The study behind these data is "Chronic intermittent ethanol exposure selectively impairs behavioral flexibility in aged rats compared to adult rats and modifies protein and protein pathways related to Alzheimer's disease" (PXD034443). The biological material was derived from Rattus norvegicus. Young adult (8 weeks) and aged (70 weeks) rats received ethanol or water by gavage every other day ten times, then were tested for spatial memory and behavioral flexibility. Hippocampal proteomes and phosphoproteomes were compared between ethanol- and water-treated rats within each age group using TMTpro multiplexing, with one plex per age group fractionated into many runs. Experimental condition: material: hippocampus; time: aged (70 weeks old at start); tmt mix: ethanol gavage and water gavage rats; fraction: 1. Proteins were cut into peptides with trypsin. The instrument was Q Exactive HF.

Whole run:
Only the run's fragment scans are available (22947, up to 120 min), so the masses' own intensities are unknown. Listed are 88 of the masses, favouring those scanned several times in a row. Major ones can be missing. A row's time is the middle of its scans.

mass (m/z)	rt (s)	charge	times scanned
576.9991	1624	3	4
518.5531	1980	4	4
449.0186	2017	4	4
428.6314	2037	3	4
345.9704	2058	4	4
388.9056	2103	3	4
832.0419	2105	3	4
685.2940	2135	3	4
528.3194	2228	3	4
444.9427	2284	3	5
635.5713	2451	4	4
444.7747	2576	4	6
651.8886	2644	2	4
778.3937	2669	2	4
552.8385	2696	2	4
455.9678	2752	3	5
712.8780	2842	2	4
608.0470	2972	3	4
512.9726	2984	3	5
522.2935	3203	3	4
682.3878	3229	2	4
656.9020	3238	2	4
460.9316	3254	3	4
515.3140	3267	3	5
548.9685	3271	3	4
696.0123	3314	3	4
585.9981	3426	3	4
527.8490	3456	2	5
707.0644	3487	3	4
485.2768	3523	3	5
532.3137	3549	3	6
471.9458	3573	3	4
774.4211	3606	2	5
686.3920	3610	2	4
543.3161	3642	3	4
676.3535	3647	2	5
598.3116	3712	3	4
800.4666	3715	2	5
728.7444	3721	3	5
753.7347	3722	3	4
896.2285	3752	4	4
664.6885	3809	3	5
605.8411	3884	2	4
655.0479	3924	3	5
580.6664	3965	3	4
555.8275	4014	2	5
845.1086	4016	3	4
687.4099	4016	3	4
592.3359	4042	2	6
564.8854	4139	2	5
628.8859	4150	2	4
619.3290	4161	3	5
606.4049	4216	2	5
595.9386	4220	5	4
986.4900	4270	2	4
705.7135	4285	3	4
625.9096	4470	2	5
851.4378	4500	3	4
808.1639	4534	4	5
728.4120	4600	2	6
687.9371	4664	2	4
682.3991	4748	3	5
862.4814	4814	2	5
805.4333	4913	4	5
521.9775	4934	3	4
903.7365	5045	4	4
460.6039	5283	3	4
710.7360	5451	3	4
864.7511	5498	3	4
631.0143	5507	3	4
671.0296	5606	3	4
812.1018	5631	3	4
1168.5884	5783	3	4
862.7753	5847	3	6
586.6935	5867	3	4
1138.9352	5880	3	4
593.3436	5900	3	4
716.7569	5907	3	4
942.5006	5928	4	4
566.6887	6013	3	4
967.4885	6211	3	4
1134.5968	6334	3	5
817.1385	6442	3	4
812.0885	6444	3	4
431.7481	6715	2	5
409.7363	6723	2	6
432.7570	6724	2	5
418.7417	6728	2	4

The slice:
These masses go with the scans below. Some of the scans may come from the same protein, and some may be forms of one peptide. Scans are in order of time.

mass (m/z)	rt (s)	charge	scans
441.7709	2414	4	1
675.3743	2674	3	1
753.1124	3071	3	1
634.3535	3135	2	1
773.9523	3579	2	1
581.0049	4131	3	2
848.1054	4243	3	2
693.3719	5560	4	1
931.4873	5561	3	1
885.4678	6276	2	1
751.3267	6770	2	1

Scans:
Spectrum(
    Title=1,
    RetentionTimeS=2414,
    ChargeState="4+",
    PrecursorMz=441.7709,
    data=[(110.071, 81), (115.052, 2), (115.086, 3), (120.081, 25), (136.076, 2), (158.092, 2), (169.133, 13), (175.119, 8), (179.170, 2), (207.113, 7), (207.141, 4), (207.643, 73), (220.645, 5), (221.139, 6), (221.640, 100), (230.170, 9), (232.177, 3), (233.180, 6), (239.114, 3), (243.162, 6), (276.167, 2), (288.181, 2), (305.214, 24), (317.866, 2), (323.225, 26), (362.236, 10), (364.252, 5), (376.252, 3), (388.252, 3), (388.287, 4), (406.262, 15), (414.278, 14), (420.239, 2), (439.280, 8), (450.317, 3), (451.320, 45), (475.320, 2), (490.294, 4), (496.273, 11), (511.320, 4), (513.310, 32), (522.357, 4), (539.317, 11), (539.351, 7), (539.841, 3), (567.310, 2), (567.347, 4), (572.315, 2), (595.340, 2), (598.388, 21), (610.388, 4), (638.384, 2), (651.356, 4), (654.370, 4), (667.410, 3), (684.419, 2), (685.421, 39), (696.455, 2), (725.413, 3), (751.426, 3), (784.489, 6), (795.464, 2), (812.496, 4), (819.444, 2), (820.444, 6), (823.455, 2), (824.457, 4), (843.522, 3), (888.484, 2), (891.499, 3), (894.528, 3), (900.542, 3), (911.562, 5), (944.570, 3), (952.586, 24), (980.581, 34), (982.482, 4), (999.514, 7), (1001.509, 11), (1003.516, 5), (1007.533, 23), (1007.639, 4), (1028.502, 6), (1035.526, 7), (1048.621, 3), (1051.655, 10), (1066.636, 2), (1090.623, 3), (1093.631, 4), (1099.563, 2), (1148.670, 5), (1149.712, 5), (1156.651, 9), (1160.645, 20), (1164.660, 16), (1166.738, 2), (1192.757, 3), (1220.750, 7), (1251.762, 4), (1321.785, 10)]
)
Top hit: no confident match

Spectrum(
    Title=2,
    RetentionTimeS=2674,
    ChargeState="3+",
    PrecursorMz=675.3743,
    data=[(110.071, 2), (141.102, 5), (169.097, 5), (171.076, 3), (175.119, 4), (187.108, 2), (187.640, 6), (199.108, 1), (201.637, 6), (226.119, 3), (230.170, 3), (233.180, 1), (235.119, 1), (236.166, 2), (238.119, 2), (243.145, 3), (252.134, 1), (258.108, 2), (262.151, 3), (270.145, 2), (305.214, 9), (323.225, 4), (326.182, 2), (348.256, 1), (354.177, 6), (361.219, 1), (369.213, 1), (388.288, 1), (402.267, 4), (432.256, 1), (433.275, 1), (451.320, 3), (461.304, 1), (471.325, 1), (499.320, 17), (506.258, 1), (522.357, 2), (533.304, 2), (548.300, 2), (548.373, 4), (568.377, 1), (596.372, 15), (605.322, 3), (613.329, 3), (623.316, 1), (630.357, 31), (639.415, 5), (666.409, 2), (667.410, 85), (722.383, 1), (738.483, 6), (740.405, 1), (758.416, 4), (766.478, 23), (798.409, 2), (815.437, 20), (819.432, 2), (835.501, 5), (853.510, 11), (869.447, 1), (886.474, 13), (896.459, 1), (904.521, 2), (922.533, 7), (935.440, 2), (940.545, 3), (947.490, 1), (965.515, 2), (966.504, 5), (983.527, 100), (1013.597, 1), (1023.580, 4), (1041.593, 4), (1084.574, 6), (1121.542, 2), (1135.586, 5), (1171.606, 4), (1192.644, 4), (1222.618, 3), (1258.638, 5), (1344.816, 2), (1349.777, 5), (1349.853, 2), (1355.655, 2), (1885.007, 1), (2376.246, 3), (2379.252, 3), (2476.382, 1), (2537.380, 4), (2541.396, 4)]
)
Top hit: (+304.21)-PPPAVSSTPAGQPTAVSR (99%)
From: SRC kinase signaling inhibitor 1 (Srcin1, Q9QXY2)
Ion assignments: 175.119 -> y1, 262.151 -> y2, 361.219 -> y3, 432.256 -> y4, 533.304 -> y5, 630.357 -> y6, 758.416 -> y7, 815.437 -> y8, 886.474 -> y9, 983.527 -> y10, 1084.574 -> y11, 1171.606 -> y12, 1258.638 -> y13, 402.267 -> b1, 499.320 -> b2, 596.372 -> b3, 667.410 -> b4, 766.478 -> b5, 853.510 -> b6, 940.545 -> b7, 1041.593 -> b8, 613.329 -> y6-NH3, 740.405 -> y7-H2O, 798.409 -> y8-NH3, 869.447 -> y9-NH3, 965.515 -> y10-H2O, 966.504 -> y10-NH3, 835.501 -> b6-H2O, 922.533 -> b7-H2O, 1023.580 -> b8-H2O, 471.325 -> a2, 568.377 -> a3, 639.415 -> a4, 738.483 -> a5, 1013.597 -> a8, 141.102 -> int(PA-CO), 169.097 -> int(PA), 187.108 -> int(VS), 199.108 -> int(TP), 226.119 -> int(QP), 252.134 -> int(TPA-H2O), 270.145 -> int(TPA), 354.177 -> int(PAGQ), 369.213 -> int(PTAV), 305.214 -> intact tag

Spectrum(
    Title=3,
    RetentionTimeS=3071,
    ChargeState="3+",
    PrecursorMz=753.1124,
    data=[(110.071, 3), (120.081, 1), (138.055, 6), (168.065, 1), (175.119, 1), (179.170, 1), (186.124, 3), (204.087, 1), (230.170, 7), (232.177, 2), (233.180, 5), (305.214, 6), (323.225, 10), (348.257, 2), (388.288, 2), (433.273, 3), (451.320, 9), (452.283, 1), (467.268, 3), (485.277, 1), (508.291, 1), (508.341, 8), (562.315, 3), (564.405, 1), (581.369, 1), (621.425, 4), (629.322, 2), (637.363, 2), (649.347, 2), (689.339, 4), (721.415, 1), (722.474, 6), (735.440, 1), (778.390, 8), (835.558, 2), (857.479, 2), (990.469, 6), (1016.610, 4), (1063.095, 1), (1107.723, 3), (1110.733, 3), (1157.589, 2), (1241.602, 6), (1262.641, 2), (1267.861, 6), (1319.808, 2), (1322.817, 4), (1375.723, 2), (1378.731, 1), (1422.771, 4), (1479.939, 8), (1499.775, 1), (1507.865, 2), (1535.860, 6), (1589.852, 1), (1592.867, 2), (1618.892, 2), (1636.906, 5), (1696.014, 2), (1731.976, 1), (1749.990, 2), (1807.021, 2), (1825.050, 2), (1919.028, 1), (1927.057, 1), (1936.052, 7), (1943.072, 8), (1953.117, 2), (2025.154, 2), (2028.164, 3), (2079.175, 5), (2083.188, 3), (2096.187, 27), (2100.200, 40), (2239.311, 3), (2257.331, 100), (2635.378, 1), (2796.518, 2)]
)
Top hit: (+304.21)-QESEPDK(+304.21)LTIGK(+304.21) (99%)
From: Zinc finger MYM-type containing 4 (Zmym4, A0A8I5YBQ0)
Ion assignments: 451.320 -> y1, 508.341 -> y2, 621.425 -> y3, 722.474 -> y4, 835.558 -> y5, 1267.861 -> y6, 1479.939 -> y8, 1696.014 -> y10, 1825.050 -> y11, 433.273 -> b1, 562.315 -> b2, 649.347 -> b3, 778.390 -> b4, 990.469 -> b6, 1422.771 -> b7, 1535.860 -> b8, 1636.906 -> b9, 1749.990 -> b10, 1807.021 -> b11, 1618.892 -> b9-H2O, 1731.976 -> b10-H2O, 1507.865 -> a8, 2257.331 -> parent, 305.214 -> intact tag

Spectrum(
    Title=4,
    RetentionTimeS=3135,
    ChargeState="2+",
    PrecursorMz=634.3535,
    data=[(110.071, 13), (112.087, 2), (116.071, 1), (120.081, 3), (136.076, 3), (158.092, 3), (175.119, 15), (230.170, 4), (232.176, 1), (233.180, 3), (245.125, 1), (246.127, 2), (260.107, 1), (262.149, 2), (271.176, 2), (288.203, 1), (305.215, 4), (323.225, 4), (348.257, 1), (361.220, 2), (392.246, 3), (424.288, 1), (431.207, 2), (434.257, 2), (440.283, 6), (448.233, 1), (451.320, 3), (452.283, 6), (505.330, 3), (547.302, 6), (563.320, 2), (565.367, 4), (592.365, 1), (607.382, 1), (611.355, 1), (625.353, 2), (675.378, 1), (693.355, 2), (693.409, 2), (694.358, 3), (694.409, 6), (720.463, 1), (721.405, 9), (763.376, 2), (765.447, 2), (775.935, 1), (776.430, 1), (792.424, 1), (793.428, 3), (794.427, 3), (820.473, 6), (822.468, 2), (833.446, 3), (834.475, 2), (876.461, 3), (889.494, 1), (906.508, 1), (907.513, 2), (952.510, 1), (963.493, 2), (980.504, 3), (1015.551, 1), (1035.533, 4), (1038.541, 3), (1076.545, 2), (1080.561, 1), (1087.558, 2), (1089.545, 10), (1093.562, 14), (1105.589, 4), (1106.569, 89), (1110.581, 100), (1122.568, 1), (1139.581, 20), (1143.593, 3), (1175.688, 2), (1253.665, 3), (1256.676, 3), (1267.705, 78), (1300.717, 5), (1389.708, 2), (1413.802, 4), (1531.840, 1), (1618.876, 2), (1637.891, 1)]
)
Top hit: (+304.21)-SLSEVC(+57.02)LR (90%)
From: Proline-rich transmembrane protein 3 (Prrt3, D3ZWQ0)
Ion assignments: 175.119 -> y1, 288.203 -> y2, 448.233 -> y3, 547.302 -> y4, 763.376 -> y6, 876.461 -> y7, 392.246 -> b1, 505.330 -> b2, 592.365 -> b3, 721.405 -> b4, 820.473 -> b5, 980.504 -> b6, 158.092 -> y1-NH3, 271.176 -> y2-NH3, 431.207 -> y3-NH3, 693.409 -> a4, 952.510 -> a6, 625.353 -> parent-H2O++, 1267.705 -> parent, 112.087 -> imm R-NH3, 305.215 -> intact tag

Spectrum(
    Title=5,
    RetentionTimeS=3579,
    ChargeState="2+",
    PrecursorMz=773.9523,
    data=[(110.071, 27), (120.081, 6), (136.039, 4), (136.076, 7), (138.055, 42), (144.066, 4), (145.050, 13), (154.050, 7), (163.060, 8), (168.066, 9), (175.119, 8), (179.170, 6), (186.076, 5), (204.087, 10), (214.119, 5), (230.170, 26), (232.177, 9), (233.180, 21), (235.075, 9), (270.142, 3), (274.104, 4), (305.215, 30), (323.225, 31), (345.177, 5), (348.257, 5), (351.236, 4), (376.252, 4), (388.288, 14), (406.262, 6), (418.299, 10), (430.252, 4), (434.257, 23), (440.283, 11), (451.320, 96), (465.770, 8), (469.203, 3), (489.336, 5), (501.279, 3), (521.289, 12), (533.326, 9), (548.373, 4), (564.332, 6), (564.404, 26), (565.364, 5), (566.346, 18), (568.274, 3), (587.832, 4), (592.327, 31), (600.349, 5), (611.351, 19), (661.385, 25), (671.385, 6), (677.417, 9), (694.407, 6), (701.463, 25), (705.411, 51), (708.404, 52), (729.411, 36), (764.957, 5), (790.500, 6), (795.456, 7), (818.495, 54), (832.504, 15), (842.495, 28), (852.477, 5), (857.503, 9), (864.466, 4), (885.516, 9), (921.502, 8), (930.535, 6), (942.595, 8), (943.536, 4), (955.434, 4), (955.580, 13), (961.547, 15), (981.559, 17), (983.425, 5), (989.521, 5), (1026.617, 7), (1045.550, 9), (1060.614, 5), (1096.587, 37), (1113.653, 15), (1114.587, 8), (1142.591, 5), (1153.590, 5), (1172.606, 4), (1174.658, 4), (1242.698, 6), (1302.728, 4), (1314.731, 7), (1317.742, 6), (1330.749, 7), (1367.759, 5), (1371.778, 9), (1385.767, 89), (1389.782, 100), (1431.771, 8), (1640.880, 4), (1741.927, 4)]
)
Top hit: (+304.21)-ESALLYDK(+304.21) (99%)
From: Endoplasmic reticulum aminopeptidase 1 (Erap1, Q9JJ22)
Ion assignments: 451.320 -> y1, 566.346 -> y2, 729.411 -> y3, 842.495 -> y4, 955.580 -> y5, 1026.617 -> y6, 1113.653 -> y7, 434.257 -> b1, 521.289 -> b2, 592.327 -> b3, 705.411 -> b4, 818.495 -> b5, 981.559 -> b6, 1096.587 -> b7, 406.262 -> a1, 564.332 -> a3, 677.417 -> a4, 790.500 -> a5, 136.076 -> imm Y, 305.215 -> intact tag

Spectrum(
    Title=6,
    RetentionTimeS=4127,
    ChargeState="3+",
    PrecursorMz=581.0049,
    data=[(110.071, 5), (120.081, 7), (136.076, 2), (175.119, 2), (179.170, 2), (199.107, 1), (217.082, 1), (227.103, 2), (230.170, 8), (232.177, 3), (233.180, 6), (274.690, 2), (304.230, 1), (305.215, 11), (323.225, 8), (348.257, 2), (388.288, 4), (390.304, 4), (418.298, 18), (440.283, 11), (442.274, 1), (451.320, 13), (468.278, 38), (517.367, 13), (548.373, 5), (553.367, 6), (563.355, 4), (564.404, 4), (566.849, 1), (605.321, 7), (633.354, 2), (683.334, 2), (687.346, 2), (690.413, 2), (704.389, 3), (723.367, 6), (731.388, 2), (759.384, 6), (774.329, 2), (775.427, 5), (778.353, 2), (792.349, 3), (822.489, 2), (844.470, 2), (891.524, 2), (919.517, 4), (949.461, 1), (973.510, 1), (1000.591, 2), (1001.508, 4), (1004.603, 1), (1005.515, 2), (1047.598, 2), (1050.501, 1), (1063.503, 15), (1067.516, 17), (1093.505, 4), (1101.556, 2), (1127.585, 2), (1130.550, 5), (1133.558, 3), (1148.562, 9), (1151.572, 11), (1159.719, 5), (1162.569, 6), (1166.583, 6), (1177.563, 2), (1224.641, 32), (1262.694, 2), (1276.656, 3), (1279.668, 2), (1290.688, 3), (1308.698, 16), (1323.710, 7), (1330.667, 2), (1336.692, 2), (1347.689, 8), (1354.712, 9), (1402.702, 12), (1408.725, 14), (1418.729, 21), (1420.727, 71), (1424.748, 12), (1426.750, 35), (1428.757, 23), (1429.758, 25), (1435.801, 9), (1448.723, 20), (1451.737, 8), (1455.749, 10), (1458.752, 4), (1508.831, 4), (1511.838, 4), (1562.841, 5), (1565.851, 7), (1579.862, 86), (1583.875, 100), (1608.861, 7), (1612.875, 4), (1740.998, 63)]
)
Top hit: (+304.21)-LVPGPELEEK(+304.21) with a sodium ion in place of a proton (+21.982 Da); the site is not settled (40%); alternatively anything else (60%)
From: SRC kinase signaling inhibitor 1 (Srcin1, Q9QXY2), if the peptide is right
Ion assignments: 451.320 -> y1, 731.388 -> y3, 844.470 -> y4, 973.510 -> y5, 1127.585 -> y7, 1224.641 -> y8, 1323.710 -> y9, 418.298 -> b1, 517.367 -> b2, 1290.688 -> b9, 390.304 -> a1, 1262.694 -> a9, 1740.998 -> parent, 305.215 -> intact tag

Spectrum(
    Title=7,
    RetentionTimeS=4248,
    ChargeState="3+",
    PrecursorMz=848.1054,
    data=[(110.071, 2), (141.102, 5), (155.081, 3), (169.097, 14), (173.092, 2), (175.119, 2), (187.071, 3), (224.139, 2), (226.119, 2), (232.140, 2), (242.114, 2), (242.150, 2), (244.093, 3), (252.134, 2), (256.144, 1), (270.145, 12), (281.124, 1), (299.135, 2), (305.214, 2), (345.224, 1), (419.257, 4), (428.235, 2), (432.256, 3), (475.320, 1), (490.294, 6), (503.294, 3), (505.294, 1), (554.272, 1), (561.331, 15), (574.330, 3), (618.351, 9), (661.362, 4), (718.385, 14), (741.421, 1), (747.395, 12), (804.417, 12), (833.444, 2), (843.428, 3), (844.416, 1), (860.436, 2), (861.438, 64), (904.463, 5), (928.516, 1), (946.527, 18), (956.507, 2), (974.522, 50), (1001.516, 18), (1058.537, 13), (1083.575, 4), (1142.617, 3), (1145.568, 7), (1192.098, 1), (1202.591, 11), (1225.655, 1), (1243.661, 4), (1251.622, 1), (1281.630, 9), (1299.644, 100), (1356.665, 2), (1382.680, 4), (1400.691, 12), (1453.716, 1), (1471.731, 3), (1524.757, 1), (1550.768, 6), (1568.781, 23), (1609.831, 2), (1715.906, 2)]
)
Top hit: (+304.21)-NAAGEGGLPATPGSGPWGSAASLGR (99%)
From: Proline-rich transmembrane protein 3 (Prrt3, D3ZWQ0)
Ion assignments: 175.119 -> y1, 232.140 -> y2, 345.224 -> y3, 432.256 -> y4, 503.294 -> y5, 574.330 -> y6, 661.362 -> y7, 718.385 -> y8, 904.463 -> y9, 1001.516 -> y10, 1058.537 -> y11, 1145.568 -> y12, 1202.591 -> y13, 1299.644 -> y14, 1400.691 -> y15, 1471.731 -> y16, 1568.781 -> y17, 419.257 -> b1, 490.294 -> b2, 561.331 -> b3, 618.351 -> b4, 747.395 -> b5, 804.417 -> b6, 861.438 -> b7, 974.522 -> b8, 1142.617 -> b10, 1243.661 -> b11, 1281.630 -> y14-H2O, 1382.680 -> y15-H2O, 1453.716 -> y16-H2O, 1550.768 -> y17-H2O, 843.428 -> b7-H2O, 844.416 -> b7-NH3, 956.507 -> b8-H2O, 1225.655 -> b11-H2O, 1524.757 -> b15-NH3, 833.444 -> a7, 946.527 -> a8, 141.102 -> int(PA-CO), 155.081 -> int(PG), 169.097 -> int(PA), 173.092 -> int(AT), 187.071 -> int(GE), 242.114 -> int(PGS), 244.093 -> int(GEG), 252.134 -> int(PAT-H2O), 270.145 -> int(PAT), 299.135 -> int(PGSG), 305.214 -> intact tag

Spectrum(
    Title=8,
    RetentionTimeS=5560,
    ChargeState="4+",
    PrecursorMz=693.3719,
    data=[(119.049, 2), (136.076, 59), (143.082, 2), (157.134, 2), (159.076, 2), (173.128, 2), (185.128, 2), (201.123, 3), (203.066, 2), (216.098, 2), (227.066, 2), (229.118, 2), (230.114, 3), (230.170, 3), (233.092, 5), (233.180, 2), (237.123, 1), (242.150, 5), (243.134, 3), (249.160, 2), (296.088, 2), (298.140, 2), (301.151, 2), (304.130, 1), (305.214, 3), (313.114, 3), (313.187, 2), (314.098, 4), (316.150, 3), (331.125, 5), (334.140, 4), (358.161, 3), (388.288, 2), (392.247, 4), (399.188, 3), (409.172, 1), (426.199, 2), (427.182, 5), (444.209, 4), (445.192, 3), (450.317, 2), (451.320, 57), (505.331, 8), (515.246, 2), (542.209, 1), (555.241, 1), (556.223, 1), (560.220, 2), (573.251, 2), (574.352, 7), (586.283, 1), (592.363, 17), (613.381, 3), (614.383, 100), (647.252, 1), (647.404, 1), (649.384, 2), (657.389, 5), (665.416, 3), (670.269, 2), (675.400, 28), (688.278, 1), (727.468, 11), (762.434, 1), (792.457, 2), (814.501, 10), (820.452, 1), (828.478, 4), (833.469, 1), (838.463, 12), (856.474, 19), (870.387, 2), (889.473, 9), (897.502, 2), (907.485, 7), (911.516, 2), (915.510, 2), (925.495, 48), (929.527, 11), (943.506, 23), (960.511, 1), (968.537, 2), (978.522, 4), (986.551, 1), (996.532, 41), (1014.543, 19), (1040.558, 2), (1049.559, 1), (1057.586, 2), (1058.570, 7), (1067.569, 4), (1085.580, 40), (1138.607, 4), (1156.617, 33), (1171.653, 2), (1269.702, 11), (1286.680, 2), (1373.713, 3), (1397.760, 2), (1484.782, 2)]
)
Top hit: (+304.21)-SLSTYSAAALQSDLEDSLYK(+304.21) (99%)
From: SRC kinase signaling inhibitor 1 (Srcin1, Q9QXY2)
Ion assignments: 451.320 -> y1, 614.383 -> y2, 727.468 -> y3, 814.501 -> y4, 929.527 -> y5, 1058.570 -> y6, 1171.653 -> y7, 1286.680 -> y8, 1373.713 -> y9, 392.247 -> b1, 505.331 -> b2, 592.363 -> b3, 856.474 -> b5, 943.506 -> b6, 1014.543 -> b7, 1085.580 -> b8, 1156.617 -> b9, 1269.702 -> b10, 1397.760 -> b11, 1484.782 -> b12, 911.516 -> y5-H2O, 1040.558 -> y6-H2O, 574.352 -> b3-H2O, 675.400 -> b4-H2O, 838.463 -> b5-H2O, 925.495 -> b6-H2O, 996.532 -> b7-H2O, 1067.569 -> b8-H2O, 1138.607 -> b9-H2O, 828.478 -> a5, 915.510 -> a6, 986.551 -> a7, 1057.586 -> a8, 143.082 -> int(AA), 157.134 -> int(AL-CO), 159.076 -> int(SA), 173.128 -> int(LS-CO), 185.128 -> int(AL), 201.123 -> int(LS), 203.066 -> int(SD), 216.098 -> int(QS), 229.118 -> int(DL), 230.114 -> int(SAA), 242.150 -> int(LQ), 243.134 -> int(LE), 298.140 -> int(SDL-H2O), 301.151 -> int(SAAA), 313.114 -> int(QSD-H2O), 313.187 -> int(ALQ), 316.150 -> int(SDL), 331.125 -> int(QSD), 358.161 -> int(DLE), 444.209 -> int(LQSD), 445.192 -> int(SDLE), 136.076 -> imm Y, 305.214 -> intact tag

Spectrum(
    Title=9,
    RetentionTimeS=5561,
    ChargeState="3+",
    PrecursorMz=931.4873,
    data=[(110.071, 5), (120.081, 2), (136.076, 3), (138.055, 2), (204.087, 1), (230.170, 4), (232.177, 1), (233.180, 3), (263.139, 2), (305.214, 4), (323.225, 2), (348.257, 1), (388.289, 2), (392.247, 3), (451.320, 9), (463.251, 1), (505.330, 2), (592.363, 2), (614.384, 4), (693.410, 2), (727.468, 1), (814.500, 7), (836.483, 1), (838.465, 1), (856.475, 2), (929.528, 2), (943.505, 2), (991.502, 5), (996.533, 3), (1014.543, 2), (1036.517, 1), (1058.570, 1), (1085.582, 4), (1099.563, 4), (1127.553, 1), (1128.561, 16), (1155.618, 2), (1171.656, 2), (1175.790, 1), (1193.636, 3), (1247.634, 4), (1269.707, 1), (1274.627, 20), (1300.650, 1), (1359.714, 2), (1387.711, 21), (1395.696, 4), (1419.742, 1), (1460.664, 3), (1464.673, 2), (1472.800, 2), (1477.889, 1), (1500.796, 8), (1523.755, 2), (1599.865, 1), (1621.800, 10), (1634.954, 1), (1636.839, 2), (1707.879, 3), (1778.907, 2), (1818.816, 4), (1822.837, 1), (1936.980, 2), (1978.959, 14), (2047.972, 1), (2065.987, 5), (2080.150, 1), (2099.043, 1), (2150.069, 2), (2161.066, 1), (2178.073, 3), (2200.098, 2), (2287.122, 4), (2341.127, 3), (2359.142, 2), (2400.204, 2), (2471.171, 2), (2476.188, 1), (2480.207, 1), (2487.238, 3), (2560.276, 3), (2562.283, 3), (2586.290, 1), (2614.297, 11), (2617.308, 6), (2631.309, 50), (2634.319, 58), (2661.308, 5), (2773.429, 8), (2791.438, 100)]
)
Compared with scan 8, the neutral mass is about 21.98 Da heavier. Recurring here: that scan's b10, y1, y2, y3, y4, y5, y6 and y7. Moved by the same mass: scan 8's y9 to 1395.696.
Top hit: (+304.21)-SLSTYSAAALQSDLEDSLYK(+304.21) with a sodium ion in place of a proton (+21.982 Da) (unlocalised) (90%)
From: SRC kinase signaling inhibitor 1 (Srcin1, Q9QXY2)
Ion assignments: 451.320 -> y1, 614.384 -> y2, 727.468 -> y3, 814.500 -> y4, 929.528 -> y5, 1058.570 -> y6, 1171.656 -> y7, 1395.696 -> y9, 1523.755 -> y10, 1636.839 -> y11, 1707.879 -> y12, 1778.907 -> y13, 1936.980 -> y15, 392.247 -> b1, 505.330 -> b2, 592.363 -> b3, 693.410 -> b4, 856.475 -> b5, 943.505 -> b6, 1014.543 -> b7, 1085.582 -> b8, 1269.707 -> b10, 1621.800 -> b13, 1978.959 -> b16, 2065.987 -> b17, 838.465 -> b5-H2O, 996.533 -> b7-H2O, 2047.972 -> b17-H2O, 2161.066 -> b18-H2O, 136.076 -> imm Y, 305.214 -> intact tag

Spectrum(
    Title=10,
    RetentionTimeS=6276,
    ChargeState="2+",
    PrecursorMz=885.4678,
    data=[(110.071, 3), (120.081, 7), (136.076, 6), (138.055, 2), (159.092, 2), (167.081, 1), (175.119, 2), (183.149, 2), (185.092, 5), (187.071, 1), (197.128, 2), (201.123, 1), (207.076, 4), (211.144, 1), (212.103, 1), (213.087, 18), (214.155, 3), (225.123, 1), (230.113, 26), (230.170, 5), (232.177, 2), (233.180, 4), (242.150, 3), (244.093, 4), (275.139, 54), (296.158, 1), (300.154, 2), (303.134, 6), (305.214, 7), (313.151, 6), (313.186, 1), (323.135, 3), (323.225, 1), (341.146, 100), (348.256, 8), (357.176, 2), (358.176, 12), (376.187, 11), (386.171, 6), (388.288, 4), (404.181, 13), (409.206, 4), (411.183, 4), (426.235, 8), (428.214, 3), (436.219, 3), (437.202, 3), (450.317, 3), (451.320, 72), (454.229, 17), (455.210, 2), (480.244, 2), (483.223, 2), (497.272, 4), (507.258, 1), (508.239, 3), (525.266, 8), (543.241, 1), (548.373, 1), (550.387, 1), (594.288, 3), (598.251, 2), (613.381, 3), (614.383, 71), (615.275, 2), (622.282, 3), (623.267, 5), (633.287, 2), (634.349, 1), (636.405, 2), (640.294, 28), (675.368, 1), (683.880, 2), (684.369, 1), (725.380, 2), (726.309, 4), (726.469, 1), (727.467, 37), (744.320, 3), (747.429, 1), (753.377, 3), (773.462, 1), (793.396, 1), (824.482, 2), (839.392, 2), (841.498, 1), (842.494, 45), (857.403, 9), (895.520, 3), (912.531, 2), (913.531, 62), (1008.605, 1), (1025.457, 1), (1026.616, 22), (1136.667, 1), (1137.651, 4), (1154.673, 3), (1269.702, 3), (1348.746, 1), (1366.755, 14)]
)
Top hit: unassigned

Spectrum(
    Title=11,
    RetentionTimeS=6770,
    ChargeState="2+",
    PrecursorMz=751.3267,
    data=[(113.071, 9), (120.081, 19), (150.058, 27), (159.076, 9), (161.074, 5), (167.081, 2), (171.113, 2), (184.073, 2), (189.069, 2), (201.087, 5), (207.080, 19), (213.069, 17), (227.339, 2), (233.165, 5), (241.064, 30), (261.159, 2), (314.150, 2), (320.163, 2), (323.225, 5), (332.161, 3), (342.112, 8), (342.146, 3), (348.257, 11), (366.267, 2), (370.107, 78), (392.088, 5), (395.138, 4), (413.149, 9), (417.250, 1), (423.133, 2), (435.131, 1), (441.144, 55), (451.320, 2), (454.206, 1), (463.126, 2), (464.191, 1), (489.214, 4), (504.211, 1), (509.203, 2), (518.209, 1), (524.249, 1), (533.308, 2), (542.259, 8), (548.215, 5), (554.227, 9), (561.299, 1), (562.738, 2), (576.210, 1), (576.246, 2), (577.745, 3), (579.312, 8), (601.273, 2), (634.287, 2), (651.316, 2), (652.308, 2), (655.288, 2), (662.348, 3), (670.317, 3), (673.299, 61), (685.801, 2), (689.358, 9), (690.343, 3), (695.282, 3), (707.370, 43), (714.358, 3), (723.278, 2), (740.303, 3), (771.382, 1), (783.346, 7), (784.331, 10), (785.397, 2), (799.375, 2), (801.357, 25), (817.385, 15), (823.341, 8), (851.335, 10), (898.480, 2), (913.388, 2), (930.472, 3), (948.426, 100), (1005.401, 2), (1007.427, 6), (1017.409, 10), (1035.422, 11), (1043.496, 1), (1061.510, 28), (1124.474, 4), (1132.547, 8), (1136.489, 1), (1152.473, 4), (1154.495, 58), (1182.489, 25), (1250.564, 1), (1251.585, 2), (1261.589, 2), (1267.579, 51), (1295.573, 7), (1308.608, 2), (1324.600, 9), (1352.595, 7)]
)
Top hit: no confident match

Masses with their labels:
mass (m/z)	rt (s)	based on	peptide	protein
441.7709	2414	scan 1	no label	-
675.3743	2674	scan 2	(+304.21)-PPPAVSSTPAGQPTAVSR	Srcin1
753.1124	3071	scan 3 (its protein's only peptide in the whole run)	(+304.21)-QESEPDK(+304.21)LTIGK(+304.21)	Zmym4 (rests on one peptide)
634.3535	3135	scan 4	(+304.21)-SLSEVC(+57.02)LR	Prrt3
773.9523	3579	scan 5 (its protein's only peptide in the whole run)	(+304.21)-ESALLYDK(+304.21)	Erap1 (rests on one peptide)
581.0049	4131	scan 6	(+304.21)-LVPGPELEEK(+304.21) + a sodium ion in place of a proton (+21.982 Da) (site open) (only a guess)	Srcin1, if the peptide is right
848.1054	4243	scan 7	(+304.21)-NAAGEGGLPATPGSGPWGSAASLGR	Prrt3
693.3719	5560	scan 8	(+304.21)-SLSTYSAAALQSDLEDSLYK(+304.21)	Srcin1
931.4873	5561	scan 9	(+304.21)-SLSTYSAAALQSDLEDSLYK(+304.21) with a sodium ion in place of a proton (+21.982 Da) (unlocalised)	Srcin1
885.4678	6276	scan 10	no label	-
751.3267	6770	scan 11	no label	-

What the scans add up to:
- Scans 2, 8 and 9: 2 peptides of SRC kinase signaling inhibitor 1 (Srcin1, Q9QXY2). These scans cover residues 469-488 and 664-681 of its 1197 residues. Scan 6 may belong here too.
- Scans 4 and 7: 2 peptides of Proline-rich transmembrane protein 3 (Prrt3, D3ZWQ0). These scans cover residues 752-776 and 870-877 of its 978 residues.